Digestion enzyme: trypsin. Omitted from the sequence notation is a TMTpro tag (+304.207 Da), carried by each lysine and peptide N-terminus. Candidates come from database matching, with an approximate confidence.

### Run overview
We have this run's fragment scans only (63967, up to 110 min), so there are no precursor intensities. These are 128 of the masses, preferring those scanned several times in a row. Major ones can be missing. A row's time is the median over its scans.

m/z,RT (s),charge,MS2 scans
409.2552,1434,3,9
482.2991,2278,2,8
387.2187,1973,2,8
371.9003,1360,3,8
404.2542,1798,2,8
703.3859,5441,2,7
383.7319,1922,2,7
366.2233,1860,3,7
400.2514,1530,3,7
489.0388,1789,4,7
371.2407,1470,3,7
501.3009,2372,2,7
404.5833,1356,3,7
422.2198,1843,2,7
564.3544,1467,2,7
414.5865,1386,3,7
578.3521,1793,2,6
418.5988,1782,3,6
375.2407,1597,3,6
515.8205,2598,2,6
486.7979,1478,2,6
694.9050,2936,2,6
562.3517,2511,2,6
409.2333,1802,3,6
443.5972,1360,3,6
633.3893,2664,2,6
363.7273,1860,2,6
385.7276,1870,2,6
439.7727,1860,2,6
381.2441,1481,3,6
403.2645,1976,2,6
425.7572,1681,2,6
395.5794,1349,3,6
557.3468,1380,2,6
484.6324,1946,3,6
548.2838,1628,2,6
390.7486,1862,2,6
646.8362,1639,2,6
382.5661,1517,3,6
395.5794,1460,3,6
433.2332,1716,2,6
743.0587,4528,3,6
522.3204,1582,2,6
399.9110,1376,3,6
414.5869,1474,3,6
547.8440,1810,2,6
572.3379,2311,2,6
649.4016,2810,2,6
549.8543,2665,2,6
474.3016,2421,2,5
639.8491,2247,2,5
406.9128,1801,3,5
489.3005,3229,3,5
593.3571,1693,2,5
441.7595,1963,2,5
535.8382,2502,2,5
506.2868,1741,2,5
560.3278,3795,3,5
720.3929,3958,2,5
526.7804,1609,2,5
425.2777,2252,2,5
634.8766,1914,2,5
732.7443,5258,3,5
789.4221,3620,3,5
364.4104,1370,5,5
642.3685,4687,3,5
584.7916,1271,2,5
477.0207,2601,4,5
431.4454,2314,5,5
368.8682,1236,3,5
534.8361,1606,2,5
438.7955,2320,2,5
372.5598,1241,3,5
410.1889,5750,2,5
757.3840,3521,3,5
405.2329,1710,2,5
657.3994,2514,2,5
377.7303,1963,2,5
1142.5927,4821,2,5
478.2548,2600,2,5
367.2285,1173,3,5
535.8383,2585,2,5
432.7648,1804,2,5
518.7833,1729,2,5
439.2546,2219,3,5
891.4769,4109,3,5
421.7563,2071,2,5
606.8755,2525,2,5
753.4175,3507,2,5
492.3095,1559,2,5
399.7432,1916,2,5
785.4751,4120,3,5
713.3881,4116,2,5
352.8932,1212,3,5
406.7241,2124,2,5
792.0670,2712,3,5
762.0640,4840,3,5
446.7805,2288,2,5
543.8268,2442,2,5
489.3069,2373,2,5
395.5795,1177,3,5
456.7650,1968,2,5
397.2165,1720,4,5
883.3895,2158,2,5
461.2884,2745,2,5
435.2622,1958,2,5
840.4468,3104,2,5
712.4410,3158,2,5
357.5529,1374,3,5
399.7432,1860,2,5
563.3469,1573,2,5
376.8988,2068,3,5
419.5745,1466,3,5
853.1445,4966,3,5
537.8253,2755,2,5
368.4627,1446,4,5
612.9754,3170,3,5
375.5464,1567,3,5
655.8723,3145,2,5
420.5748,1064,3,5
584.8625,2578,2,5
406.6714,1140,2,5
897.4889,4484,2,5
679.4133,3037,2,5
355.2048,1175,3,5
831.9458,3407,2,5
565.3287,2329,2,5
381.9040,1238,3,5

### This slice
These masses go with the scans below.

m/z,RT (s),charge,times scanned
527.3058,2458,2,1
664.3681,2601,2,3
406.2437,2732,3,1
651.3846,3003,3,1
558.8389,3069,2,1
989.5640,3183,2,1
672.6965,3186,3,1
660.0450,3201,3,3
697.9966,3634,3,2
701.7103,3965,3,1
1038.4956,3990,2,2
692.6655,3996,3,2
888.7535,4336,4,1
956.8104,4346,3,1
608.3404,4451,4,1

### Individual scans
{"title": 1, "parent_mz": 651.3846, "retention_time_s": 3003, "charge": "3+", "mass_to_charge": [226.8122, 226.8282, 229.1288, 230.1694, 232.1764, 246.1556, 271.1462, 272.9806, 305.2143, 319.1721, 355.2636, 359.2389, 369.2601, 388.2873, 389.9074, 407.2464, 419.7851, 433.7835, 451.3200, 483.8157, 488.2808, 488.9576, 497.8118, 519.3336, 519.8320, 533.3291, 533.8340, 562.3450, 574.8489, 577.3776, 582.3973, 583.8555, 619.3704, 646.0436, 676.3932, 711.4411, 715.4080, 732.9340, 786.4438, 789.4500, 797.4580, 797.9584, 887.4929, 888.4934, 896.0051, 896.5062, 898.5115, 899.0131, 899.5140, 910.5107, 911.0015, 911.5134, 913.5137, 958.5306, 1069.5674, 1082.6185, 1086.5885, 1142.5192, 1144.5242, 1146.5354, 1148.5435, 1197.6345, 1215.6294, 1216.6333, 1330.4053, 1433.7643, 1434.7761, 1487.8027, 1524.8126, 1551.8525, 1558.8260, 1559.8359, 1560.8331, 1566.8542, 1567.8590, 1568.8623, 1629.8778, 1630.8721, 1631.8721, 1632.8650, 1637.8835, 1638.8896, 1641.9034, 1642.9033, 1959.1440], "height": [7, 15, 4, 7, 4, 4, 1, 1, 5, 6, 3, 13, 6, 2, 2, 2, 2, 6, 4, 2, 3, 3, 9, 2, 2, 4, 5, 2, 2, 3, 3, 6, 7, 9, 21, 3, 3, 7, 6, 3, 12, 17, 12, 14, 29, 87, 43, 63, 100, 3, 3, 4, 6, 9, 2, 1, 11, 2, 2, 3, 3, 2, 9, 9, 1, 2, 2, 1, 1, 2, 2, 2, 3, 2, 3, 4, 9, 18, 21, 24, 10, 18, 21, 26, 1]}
Fragment matches: y(2)-NH3 229.1288; y(2) 246.1556; cleaved tag 305.2143; y(3) 359.2389; b(1)²⁺ 369.2601; b(2)²⁺ 433.7835; y(4) 488.2808; b(3)²⁺ 497.8118; b(4)²⁺ 533.3291; b(4)²⁺ M+1 533.8340; b(5)-H2O²⁺ 574.8489; b(5)²⁺ 583.8555; b(6)²⁺ 619.3704; b(7)²⁺ 676.3932; y(6) 715.4080; b(8)²⁺ 732.9340; y(7) 786.4438; b(9)²⁺ 797.4580; b(9)²⁺ M+1 797.9584; y(8) 887.4929; y(9) 958.5306; y(10)-NH3 1069.5674; y(10) 1086.5885; y(11) 1215.6294; y(11) M+1 1216.6333
Top hit: KEQATANLEIAR, 99%

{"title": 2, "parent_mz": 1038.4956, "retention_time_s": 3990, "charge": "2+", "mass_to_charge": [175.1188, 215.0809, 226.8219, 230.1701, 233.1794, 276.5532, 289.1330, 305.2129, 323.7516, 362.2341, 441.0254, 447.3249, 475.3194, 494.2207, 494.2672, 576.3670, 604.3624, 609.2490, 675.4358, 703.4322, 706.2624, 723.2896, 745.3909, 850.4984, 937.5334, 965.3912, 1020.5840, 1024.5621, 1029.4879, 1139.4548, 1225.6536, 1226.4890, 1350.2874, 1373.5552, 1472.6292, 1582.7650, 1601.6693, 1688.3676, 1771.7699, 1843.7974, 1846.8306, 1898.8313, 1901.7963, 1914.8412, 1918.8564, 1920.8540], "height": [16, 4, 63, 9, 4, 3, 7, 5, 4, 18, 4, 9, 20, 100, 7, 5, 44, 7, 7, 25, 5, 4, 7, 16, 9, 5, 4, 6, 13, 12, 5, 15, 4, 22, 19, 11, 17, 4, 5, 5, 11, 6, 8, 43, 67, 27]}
Fragment matches: y(1) 175.1188; y(2)-NH3 289.1330; cleaved tag 305.2129; b(1) 362.2341; a(2) 447.3249; b(2) 475.3194; y(4) 494.2207; a(3) 576.3670; b(3) 604.3624; y(5) 609.2490; a(4) 675.4358; b(4) 703.4322; y(6)-NH3 706.2624; y(6) 723.2896; b(5) 850.4984; b(6) 937.5334; y(8) 965.3912; b(7) 1024.5621; precursor-H2O²⁺ 1029.4879; y(10) 1139.4548; y(11) 1226.4890; y(12) 1373.5552; y(13) 1472.6292; b(12) 1582.7650; y(14) 1601.6693
Top hit: GIEVFSSSNQNDGMMR, 99%

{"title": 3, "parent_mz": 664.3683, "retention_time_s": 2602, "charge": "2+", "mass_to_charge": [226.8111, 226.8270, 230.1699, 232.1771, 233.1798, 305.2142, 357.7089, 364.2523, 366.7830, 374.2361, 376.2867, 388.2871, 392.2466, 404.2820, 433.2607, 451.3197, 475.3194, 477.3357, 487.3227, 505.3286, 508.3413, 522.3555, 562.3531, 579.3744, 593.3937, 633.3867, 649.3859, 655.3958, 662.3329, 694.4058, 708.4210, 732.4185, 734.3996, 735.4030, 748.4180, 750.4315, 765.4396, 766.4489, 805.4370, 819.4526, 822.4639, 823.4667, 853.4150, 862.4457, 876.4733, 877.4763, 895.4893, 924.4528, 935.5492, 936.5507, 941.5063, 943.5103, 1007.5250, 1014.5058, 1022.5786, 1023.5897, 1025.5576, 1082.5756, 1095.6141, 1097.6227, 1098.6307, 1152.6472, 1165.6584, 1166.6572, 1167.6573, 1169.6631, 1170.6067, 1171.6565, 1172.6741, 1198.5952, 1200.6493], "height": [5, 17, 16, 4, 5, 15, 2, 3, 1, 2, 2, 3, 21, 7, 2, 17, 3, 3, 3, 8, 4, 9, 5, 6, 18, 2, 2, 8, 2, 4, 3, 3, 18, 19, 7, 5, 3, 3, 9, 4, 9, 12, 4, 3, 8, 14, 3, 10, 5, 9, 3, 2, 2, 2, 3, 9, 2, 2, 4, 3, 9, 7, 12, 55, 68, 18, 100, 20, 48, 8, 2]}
Fragment matches: cleaved tag 305.2142; a(1) 376.2867; b(1) 404.2820; b(2) 475.3194; b(3) 562.3531; b(4) 649.3859; b(5)-H2O 732.4185; b(5) 750.4315; y(8) 853.4150; y(9) 924.4528; b(7) 1025.5576; b(8) 1082.5756
Top hit: VASSTFQGAR, 90%
Looks chimeric with: SLGGDAAK, charge 2, m/z 663.90; its peaks: y(1) 451.3197; b(2) 505.3286; y(2) 522.3555; y(3) 593.3937; y(4) 708.4210; b(5) 734.3996; y(5) 765.4396; b(6) 805.4370; y(6) 822.4639; b(7) 876.4733; y(7) 935.5492

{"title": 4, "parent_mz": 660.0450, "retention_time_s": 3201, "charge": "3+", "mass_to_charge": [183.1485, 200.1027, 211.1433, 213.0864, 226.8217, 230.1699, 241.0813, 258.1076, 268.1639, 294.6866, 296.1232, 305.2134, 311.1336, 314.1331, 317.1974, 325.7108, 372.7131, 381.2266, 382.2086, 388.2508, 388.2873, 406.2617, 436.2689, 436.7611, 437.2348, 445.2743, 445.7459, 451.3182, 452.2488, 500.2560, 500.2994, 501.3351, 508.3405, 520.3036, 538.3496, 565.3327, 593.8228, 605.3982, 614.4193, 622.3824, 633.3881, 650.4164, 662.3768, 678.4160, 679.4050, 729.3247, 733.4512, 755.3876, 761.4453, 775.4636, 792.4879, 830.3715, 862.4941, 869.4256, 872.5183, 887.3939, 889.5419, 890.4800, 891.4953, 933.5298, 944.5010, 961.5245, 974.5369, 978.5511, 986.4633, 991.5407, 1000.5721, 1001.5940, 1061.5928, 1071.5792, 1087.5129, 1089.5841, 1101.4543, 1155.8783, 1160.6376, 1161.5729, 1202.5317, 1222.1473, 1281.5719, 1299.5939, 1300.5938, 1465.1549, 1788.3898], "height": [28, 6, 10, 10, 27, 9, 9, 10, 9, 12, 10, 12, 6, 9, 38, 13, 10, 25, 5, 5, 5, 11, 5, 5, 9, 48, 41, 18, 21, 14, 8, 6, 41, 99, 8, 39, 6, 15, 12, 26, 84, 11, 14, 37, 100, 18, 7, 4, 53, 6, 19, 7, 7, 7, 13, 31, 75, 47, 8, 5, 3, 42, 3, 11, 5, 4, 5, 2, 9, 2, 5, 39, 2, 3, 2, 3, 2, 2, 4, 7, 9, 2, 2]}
Fragment matches: PL-CO internal 183.1485; AQ internal 200.1027; PL internal 211.1433; QE internal 258.1076; PLG internal 268.1639; cleaved tag 305.2134; PLGN internal 382.2086; b(1) 406.2617; y(6)-NH3²⁺ 436.7611; y(6)²⁺ 445.2743; y(1) 451.3182; y(2) 508.3405; b(2) 520.3036; a(3) 605.3982; y(3) 622.3824; b(3) 633.3881; y(4)-NH3 662.3768; y(4) 679.4050; a(4) 733.4512; b(4) 761.4453; y(5)-NH3 775.4636; y(5) 792.4879; a(5) 862.4941; y(6)-NH3 872.5183; y(6) 889.5419; b(5) 890.4800; a(6) 933.5298; b(6)-NH3 944.5010; b(6) 961.5245; y(7)-NH3 1000.5721; a(7) 1061.5928; b(7)-H2O 1071.5792; b(7) 1089.5841
Top hit: TNLQEAQPLGNGK, 99%
Looks chimeric with: M(+15.99)LLPDTVGTGGDSHTR, charge 3, m/z 659.67; its peaks: y(4) 500.2560; b(2) 565.3327; b(3) 678.4160; y(7) 729.3247; y(8) 830.3715; y(9) 887.3939; y(10) 986.4633; b(6) 991.5407; y(11) 1087.5129; y(12) 1202.5317; y(13) 1299.5939

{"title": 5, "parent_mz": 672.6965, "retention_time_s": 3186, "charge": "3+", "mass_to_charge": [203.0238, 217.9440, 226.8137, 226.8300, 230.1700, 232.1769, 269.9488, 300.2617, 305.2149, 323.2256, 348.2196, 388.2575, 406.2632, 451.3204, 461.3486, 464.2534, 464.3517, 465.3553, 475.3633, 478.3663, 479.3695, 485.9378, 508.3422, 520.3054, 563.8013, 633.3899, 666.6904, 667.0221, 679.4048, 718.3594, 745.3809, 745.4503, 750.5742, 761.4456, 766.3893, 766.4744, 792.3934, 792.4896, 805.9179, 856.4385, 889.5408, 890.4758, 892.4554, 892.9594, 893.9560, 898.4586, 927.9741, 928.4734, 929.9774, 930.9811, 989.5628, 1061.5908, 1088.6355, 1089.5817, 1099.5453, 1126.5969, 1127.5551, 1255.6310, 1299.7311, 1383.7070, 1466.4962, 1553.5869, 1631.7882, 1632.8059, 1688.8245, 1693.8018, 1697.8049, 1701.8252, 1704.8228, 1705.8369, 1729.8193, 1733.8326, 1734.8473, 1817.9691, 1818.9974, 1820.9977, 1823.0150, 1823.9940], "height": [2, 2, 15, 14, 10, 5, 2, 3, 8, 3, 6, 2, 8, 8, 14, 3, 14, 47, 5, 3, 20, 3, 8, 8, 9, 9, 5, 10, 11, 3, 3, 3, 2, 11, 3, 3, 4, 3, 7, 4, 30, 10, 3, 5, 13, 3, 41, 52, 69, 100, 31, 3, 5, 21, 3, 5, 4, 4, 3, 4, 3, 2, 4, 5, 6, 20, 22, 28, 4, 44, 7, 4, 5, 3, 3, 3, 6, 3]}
Fragment matches: none made
Top hit: no reliable match

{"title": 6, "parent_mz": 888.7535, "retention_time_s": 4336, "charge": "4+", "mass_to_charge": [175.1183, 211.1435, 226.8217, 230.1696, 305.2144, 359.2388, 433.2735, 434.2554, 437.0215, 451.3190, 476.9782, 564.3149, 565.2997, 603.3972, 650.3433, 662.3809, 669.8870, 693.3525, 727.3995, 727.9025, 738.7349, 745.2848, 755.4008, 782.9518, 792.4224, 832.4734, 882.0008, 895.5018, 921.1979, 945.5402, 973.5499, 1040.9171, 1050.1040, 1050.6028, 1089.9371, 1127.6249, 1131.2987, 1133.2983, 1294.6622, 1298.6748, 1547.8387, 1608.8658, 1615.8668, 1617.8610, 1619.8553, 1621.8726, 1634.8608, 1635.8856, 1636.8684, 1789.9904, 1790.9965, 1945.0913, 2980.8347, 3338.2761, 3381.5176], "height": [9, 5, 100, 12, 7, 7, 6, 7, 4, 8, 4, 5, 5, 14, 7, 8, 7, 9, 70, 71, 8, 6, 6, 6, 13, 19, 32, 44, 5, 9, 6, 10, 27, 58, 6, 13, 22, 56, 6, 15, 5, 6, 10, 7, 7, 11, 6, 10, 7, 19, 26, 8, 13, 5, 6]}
Fragment matches: y(1) 175.1183; cleaved tag 305.2144; y(3) 359.2388; b(1) 434.2554; b(2) 565.2997; y(8)²⁺ 603.3972; NDK internal 662.3809; b(7)²⁺ 669.8870; b(3) 693.3525; b(8)²⁺ 727.3995; b(8)²⁺ M+1 727.9025; b(4) 792.4224; b(10)²⁺ 832.4734; b(11)²⁺ 882.0008; y(13)²⁺ 895.5018; y(16)²⁺ 1050.1040; y(16)²⁺ M+1 1050.6028; y(13) 1789.9904; y(13) M+1 1790.9965
Top hit: Q(+0.98)MQVGGKDPLVPEENDKTTVIALR, 55%; or QMQ(+0.98)VGGKDPLVPEENDKTTVIALR, 35%

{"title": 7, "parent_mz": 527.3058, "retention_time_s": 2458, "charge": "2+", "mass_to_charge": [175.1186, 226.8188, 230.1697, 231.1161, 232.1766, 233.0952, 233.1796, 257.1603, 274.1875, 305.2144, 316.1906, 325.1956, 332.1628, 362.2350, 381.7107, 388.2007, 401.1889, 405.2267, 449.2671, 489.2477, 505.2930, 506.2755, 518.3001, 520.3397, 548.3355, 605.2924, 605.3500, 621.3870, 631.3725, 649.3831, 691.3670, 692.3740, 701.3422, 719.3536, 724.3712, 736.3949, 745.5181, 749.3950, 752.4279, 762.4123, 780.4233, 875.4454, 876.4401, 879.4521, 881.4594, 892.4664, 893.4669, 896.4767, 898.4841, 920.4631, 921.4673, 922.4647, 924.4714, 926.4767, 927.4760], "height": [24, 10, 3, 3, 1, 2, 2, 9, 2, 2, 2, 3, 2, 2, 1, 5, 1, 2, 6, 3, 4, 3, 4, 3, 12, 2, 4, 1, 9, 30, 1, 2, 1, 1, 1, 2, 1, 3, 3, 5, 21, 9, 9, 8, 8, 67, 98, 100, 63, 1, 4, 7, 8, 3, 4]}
Fragment matches: y(1) 175.1186; y(2)-NH3 257.1603; y(2) 274.1875; cleaved tag 305.2144; VTM internal 332.1628; b(1) 362.2350; y(3)-NH3 388.2007; y(3) 405.2267; b(2) 449.2671; y(4)-NH3 489.2477; y(4) 506.2755; precursor-H2O²⁺ 518.3001; a(3) 520.3397; b(3) 548.3355; a(4) 621.3870; b(4)-H2O 631.3725; b(4) 649.3831; y(6) 692.3740; a(5) 752.4279; b(5)-H2O 762.4123; b(5) 780.4233
Top hit: GSVTMVR, 99%

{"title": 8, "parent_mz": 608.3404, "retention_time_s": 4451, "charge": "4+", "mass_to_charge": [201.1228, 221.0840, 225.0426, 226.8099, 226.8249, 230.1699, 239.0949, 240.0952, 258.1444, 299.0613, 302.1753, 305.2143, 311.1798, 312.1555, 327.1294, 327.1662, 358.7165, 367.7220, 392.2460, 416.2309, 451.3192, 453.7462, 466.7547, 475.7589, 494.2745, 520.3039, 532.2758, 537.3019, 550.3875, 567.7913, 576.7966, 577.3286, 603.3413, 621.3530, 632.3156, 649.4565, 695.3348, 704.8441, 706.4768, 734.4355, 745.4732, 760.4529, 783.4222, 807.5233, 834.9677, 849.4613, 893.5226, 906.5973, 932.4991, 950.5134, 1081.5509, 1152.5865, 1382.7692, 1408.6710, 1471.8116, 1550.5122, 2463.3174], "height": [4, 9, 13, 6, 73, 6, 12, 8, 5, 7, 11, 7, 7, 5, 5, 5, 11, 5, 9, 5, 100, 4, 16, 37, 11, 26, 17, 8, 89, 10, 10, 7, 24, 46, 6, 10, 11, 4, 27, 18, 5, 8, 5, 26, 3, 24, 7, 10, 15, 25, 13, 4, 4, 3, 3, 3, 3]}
Fragment matches: VT internal 201.1228; VTG internal 258.1444; cleaved tag 305.2143; b(1) 392.2460; y(1) 451.3192; b(2) 520.3039; y(2) 550.3875; b(3)-H2O 603.3413; b(3) 621.3530; y(3) 649.4565; y(4) 706.4768; b(4) 734.4355; y(5) 807.5233; b(5) 849.4613; y(6) 906.5973; b(6)-H2O 932.4991; b(6) 950.5134; b(7) 1081.5509; b(8) 1152.5865
Top hit: SQTLDTMAEGSVVTGVVK, 99%

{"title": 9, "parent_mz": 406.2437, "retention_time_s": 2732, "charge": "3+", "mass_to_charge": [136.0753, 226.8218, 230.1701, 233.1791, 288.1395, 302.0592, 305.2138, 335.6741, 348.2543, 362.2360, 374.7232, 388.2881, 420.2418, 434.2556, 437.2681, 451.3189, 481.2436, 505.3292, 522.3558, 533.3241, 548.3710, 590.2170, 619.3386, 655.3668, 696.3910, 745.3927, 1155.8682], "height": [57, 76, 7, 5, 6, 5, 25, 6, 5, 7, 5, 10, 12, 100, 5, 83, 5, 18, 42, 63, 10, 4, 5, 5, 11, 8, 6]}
Fragment matches: none made
Top hit: not identified

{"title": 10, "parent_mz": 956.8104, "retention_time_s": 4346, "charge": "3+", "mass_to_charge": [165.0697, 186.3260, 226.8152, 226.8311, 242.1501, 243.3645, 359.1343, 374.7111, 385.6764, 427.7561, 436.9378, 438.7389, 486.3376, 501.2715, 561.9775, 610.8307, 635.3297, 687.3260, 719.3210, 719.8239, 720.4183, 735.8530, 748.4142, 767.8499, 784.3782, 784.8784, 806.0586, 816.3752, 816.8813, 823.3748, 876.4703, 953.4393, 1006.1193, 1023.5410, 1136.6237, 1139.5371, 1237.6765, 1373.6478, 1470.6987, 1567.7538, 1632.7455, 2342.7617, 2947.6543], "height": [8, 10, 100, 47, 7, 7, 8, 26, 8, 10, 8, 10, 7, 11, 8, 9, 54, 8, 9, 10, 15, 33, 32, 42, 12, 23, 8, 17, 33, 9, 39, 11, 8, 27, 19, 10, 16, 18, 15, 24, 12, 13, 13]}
Fragment matches: b(3) 635.3297; y(11)-CH4SO²⁺ 687.3260; y(11)²⁺ 719.3210; y(11)²⁺ M+1 719.8239; a(4) 720.4183; y(12)-CH4SO²⁺ 735.8530; b(4) 748.4142; y(12)²⁺ 767.8499; y(13)-CH4SO²⁺ 784.3782; y(13)²⁺ 816.3752; y(13)²⁺ M+1 816.8813; b(5) 876.4703; y(7) 953.4393; b(6) 1023.5410; b(7) 1136.6237; y(9)-CH4SO 1139.5371; b(8) 1237.6765; y(11)-CH4SO 1373.6478; y(12)-CH4SO 1470.6987; y(13)-CH4SO 1567.7538
Top hit: NSEIQFLTPPPHSYYEM(+15.99)IPER, 80%; or NSEIQFLTPPPHSYYEM(+15.99)LPER, 10%

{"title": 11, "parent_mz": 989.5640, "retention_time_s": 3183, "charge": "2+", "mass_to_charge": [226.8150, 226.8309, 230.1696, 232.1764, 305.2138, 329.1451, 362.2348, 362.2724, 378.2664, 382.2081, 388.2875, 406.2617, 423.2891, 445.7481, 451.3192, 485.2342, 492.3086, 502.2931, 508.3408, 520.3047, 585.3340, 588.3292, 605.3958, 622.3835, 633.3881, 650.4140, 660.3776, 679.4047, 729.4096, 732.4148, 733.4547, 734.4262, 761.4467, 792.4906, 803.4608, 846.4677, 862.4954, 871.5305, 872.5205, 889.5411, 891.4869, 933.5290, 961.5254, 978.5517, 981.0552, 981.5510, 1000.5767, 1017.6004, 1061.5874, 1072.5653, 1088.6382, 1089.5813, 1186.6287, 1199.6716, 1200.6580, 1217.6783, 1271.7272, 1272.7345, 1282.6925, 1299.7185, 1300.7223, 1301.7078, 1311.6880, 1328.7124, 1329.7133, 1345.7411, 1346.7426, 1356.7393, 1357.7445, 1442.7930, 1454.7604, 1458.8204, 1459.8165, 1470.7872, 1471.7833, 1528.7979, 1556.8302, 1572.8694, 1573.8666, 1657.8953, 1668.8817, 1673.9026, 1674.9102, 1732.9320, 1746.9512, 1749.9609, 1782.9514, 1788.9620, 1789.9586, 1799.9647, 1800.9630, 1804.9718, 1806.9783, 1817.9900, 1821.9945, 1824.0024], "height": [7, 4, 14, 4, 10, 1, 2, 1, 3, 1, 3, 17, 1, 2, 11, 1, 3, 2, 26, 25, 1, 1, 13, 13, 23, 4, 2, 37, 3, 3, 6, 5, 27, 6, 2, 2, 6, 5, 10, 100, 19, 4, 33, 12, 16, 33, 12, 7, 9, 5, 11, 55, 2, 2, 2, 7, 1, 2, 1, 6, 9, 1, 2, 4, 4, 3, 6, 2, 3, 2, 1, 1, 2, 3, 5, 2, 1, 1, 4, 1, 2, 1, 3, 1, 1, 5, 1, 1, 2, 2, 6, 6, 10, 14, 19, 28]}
The same neutral mass as scan 4, in a different charge state and at about the same time. The peaks in common include scan 4's b(6), b(7), y(1), y(2), y(3), y(4), y(5) and y(6).
Fragment matches: cleaved tag 305.2138; QEA internal 329.1451; a(1) 378.2664; PLGN internal 382.2081; b(1) 406.2617; y(1) 451.3192; NLQE internal 485.2342; a(2) 492.3086; b(2)-H2O 502.2931; y(2) 508.3408; b(2) 520.3047; a(3) 605.3958; y(3) 622.3835; b(3) 633.3881; y(4) 679.4047; a(4) 733.4547; b(4) 761.4467; y(5) 792.4906; y(6)-NH3 872.5205; y(6) 889.5411; a(6) 933.5290; b(6) 961.5254; precursor-NH3²⁺ 981.0552; precursor-NH3²⁺ M+1 981.5510; y(7)-NH3 1000.5767; y(7) 1017.6004; a(7) 1061.5874; b(7)-NH3 1072.5653; y(8) 1088.6382; b(7) 1089.5813; b(8) 1186.6287; y(9)-H2O 1199.6716; y(9)-NH3 1200.6580; y(9) 1217.6783; a(9) 1271.7272; b(9)-NH3 1282.6925; b(9) 1299.7185; b(9) M+1 1300.7223; y(10)-NH3 1328.7124; y(10)-NH3 M+1 1329.7133; y(10) 1345.7411; b(10) 1356.7393; b(10) M+1 1357.7445; a(11) 1442.7930; y(11) 1458.8204; b(11) 1470.7872; b(11) M+1 1471.7833; y(12) 1572.8694
Top hit: TNLQEAQPLGNGK, 99%

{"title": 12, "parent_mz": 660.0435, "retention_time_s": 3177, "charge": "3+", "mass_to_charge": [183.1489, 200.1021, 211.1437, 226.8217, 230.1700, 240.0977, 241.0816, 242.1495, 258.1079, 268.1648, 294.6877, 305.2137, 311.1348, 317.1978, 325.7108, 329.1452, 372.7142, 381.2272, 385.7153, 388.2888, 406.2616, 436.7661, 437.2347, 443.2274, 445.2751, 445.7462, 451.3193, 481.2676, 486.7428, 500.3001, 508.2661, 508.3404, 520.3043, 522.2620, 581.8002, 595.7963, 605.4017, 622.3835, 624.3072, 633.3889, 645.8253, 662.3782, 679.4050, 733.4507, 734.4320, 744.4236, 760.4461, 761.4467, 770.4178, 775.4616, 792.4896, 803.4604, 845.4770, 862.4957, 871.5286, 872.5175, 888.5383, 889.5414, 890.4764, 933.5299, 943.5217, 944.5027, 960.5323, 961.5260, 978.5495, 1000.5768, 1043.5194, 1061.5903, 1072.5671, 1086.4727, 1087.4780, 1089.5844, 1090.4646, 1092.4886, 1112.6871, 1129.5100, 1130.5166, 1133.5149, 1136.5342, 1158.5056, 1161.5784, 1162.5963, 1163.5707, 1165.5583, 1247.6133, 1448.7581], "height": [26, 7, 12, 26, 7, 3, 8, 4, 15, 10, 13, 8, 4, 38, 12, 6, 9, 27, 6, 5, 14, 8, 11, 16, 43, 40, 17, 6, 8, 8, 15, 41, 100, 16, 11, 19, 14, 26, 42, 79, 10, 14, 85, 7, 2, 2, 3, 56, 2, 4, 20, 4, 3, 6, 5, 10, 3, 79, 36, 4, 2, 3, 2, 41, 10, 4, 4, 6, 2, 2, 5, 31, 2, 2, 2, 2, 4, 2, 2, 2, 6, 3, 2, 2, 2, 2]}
Same precursor as scan 4 and at about the same time. Recurring here: that scan's b(7), y(1), y(2), y(3), y(4), y(5), y(6) and y(6)²⁺.
Fragment matches: PL-CO internal 183.1489; AQ internal 200.1021; PL internal 211.1437; QE-H2O internal 240.0977; LQ internal 242.1495; QE internal 258.1079; PLG internal 268.1648; cleaved tag 305.2137; QEA-H2O internal 311.1348; QEA internal 329.1452; b(1) 406.2616; y(6)²⁺ 445.2751; y(1) 451.3193; y(2) 508.3404; b(2) 520.3043; y(3) 622.3835; b(3) 633.3889; y(4)-NH3 662.3782; y(4) 679.4050; a(4) 733.4507; b(4)-NH3 744.4236; b(4) 761.4467; y(5)-NH3 775.4616; y(5) 792.4896; y(6)-NH3 872.5175; y(6) 889.5414; a(6) 933.5299; b(6)-H2O 943.5217; b(6)-NH3 944.5027; b(6) 961.5260; y(7)-NH3 1000.5768; a(7) 1061.5903; b(7)-NH3 1072.5671; b(7) 1089.5844
Top hit: TNLQEAQPLGNGK, 99%

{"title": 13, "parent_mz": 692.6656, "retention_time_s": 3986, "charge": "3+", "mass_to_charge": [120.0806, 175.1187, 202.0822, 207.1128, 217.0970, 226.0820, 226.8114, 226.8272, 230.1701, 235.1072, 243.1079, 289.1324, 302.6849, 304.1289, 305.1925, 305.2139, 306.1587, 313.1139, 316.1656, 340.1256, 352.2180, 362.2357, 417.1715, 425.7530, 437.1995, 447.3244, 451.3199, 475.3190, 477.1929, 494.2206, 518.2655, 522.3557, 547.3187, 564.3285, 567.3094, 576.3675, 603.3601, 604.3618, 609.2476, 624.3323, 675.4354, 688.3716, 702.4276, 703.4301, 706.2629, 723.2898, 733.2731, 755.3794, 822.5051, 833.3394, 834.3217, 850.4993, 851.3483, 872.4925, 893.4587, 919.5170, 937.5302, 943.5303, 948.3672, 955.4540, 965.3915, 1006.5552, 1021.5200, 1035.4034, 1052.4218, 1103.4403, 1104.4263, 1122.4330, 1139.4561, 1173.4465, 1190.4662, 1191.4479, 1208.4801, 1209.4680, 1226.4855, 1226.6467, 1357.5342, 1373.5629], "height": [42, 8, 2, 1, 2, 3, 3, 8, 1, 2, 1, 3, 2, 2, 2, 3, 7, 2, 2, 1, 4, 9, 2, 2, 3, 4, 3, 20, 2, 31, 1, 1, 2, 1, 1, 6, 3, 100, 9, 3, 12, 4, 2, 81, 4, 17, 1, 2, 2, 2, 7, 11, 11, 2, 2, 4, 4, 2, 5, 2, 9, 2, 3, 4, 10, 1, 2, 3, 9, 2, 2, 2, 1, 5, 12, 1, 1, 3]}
The same neutral mass as scan 2, at another charge and at about the same time. Recurring here: scan 2's y(1), y(4), y(5), y(6), y(8), y(10), y(11) and y(12).
Fragment matches: imm F 120.0806; y(1) 175.1187; SN internal 202.0822; FS-CO internal 207.1128; FS-H2O internal 217.0970; FS internal 235.1072; NQ internal 243.1079; y(2)-NH3 289.1324; cleaved tag 305.2139; y(2) 306.1587; b(1) 362.2357; y(7)-H2O²⁺ 417.1715; y(3) 437.1995; a(2) 447.3244; b(2) 475.3190; y(4)-NH3 477.1929; y(4) 494.2206; a(3) 576.3675; b(3) 604.3618; y(5) 609.2476; a(4) 675.4354; b(4) 703.4301; y(6)-NH3 706.2629; y(6) 723.2898; a(5) 822.5051; y(7)-H2O 833.3394; y(7)-NH3 834.3217; b(5) 850.4993; y(7) 851.3483; b(6)-H2O 919.5170; b(6) 937.5302; y(8)-NH3 948.3672; y(8) 965.3915; b(7)-H2O 1006.5552; y(9)-NH3 1035.4034; y(9) 1052.4218; y(10)-NH3 1122.4330; y(10) 1139.4561; y(11)-H2O 1208.4801; y(11)-NH3 1209.4680; y(11) 1226.4855; y(12) 1373.5629
Top hit: GIEVFSSSNQNDGMMR, 99%

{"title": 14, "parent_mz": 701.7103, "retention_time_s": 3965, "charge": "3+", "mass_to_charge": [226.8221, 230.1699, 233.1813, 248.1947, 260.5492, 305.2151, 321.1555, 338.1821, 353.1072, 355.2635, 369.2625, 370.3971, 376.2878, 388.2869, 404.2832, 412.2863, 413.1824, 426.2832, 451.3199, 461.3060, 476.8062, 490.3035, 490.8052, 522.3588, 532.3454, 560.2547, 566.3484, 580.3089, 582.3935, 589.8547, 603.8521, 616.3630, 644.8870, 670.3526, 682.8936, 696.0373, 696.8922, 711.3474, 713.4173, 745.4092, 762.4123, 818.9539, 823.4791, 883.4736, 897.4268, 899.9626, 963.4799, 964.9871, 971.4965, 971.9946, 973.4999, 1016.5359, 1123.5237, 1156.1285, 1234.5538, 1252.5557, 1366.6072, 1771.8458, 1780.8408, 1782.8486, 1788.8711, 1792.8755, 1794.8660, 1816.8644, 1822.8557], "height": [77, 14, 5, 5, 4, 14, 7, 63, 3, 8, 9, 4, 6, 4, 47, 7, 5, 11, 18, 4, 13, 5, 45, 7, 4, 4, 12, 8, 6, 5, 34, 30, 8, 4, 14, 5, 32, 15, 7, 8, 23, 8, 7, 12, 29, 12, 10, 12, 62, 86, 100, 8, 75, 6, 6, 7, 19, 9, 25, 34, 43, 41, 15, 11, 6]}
Fragment matches: cleaved tag 305.2151; y(2)-NH3 321.1555; y(2) 338.1821; b(1)²⁺ 369.2625; PEW internal 413.1824; b(2)²⁺ 426.2832; b(3)²⁺ 490.8052; EWML internal 560.2547; y(4) 580.3089; b(5)²⁺ 603.8521; precursor-NH3³⁺ 696.0373; b(6)²⁺ 696.8922; y(5) 711.3474; b(7)²⁺ 762.4123; b(8)²⁺ 818.9539; b(9)²⁺ 883.4736; y(6) 897.4268; y(8) 1123.5237; y(9)-H2O 1234.5538; y(9) 1252.5557; y(10) 1366.6072
Top hit: KNEPEWMLEYR, 99%

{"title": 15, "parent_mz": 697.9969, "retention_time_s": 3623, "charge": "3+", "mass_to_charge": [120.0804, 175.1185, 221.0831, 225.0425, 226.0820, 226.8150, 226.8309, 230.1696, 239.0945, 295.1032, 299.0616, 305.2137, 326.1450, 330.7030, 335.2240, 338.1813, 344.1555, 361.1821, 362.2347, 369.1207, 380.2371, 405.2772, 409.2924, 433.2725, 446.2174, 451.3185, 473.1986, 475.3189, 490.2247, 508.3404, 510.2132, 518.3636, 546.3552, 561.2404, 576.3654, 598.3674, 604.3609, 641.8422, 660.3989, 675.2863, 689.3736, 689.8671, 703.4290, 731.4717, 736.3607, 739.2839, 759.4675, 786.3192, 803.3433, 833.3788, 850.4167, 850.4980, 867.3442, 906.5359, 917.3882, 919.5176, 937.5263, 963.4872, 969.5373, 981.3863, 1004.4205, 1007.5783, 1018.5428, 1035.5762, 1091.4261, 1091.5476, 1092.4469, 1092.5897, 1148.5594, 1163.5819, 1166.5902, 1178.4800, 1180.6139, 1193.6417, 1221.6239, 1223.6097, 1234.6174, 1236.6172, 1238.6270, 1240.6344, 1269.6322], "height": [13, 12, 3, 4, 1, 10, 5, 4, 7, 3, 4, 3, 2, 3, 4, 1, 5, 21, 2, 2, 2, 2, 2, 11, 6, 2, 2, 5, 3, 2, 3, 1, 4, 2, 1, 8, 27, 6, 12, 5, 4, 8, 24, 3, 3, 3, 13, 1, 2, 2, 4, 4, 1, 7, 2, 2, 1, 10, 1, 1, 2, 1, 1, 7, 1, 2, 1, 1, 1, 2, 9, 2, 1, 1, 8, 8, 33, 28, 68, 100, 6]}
Compared with scan 2, this peptide measures about 15.99 Da heavier. Recurring here: that scan's b(1), b(2), b(3), b(4), b(5), b(6) and y(1). Shifted by that mass: that scan's y(4) to 510.2132, y(6) to 739.2839, y(8) to 981.3863.
Fragment matches: imm F 120.0804; y(1) 175.1185; cleaved tag 305.2137; b(1) 362.2347; y(4)-CH4SO 446.2174; b(2) 475.3189; y(4) 510.2132; y(5)-CH4SO 561.2404; a(3) 576.3654; b(3) 604.3609; y(6)-CH4SO 675.2863; b(4) 703.4290; y(6) 739.2839; y(7)-CH4SO 803.3433; b(5) 850.4980; y(7) 867.3442; y(8)-CH4SO 917.3882; b(6)-H2O 919.5176; b(6) 937.5263; y(8) 981.3863; y(9)-CH4SO 1004.4205; y(11)-CH4SO 1178.4800
Top hit: GIEVFSSSNQNDGM(+15.99)MR, 60%; or GIEVFSSSNQNDGMM(+15.99)R, 40%
Looks chimeric with: QLNVFEGER, charge 2, m/z 698.38; its peaks: y(3) 361.1821; y(4) 490.2247; b(2) 546.3552; b(3) 660.3989; y(6) 736.3607; b(4) 759.4675; b(5) 906.5359; y(8) 963.4872; b(6) 1035.5762

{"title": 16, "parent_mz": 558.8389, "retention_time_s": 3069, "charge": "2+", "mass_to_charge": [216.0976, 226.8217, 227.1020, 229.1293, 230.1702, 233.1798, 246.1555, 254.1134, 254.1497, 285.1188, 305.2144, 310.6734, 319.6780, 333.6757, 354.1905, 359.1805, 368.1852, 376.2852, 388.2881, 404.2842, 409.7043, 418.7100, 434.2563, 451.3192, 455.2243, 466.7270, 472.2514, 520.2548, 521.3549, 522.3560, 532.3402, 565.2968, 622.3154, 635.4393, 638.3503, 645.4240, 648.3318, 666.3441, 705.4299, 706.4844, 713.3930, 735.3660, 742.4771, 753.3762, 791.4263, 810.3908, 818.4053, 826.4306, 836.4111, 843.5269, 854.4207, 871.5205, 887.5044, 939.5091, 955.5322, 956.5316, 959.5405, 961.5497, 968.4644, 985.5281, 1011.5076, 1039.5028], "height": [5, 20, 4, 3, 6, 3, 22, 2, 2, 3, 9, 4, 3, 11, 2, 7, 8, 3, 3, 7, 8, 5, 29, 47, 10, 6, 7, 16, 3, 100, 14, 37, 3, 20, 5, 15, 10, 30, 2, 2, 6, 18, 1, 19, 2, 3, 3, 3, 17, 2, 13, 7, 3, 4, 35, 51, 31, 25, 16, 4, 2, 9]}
Fragment matches: y(2)-NH3 229.1293; y(2) 246.1555; cleaved tag 305.2144; a(1) 376.2852; b(1) 404.2842; y(4)-NH3 455.2243; y(4) 472.2514; b(2) 532.3402; b(3) 645.4240; y(6) 713.3930; b(4) 742.4771; a(5) 843.5269; b(5) 871.5205
Top hit: VQLPEAR, 60%; or something unlisted, 40%

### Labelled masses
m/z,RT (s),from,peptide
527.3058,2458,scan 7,GSVTMVR
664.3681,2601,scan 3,VASSTFQGAR
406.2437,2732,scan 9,unknown
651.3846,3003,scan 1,KEQATANLEIAR
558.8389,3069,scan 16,VQLPEAR (uncertain)
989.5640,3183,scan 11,TNLQEAQPLGNGK
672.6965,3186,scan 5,unknown
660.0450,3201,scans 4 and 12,TNLQEAQPLGNGK
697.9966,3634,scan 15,GIEVFSSSNQNDGM(+15.99)MR (site uncertain)
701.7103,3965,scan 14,KNEPEWMLEYR
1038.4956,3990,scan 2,GIEVFSSSNQNDGMMR
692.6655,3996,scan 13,GIEVFSSSNQNDGMMR
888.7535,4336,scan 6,Q(+0.98)MQVGGKDPLVPEENDKTTVIALR (site uncertain)
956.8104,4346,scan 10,NSEIQFLTPPPHSYYEM(+15.99)IPER (I or L uncertain)
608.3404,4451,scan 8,SQTLDTMAEGSVVTGVVK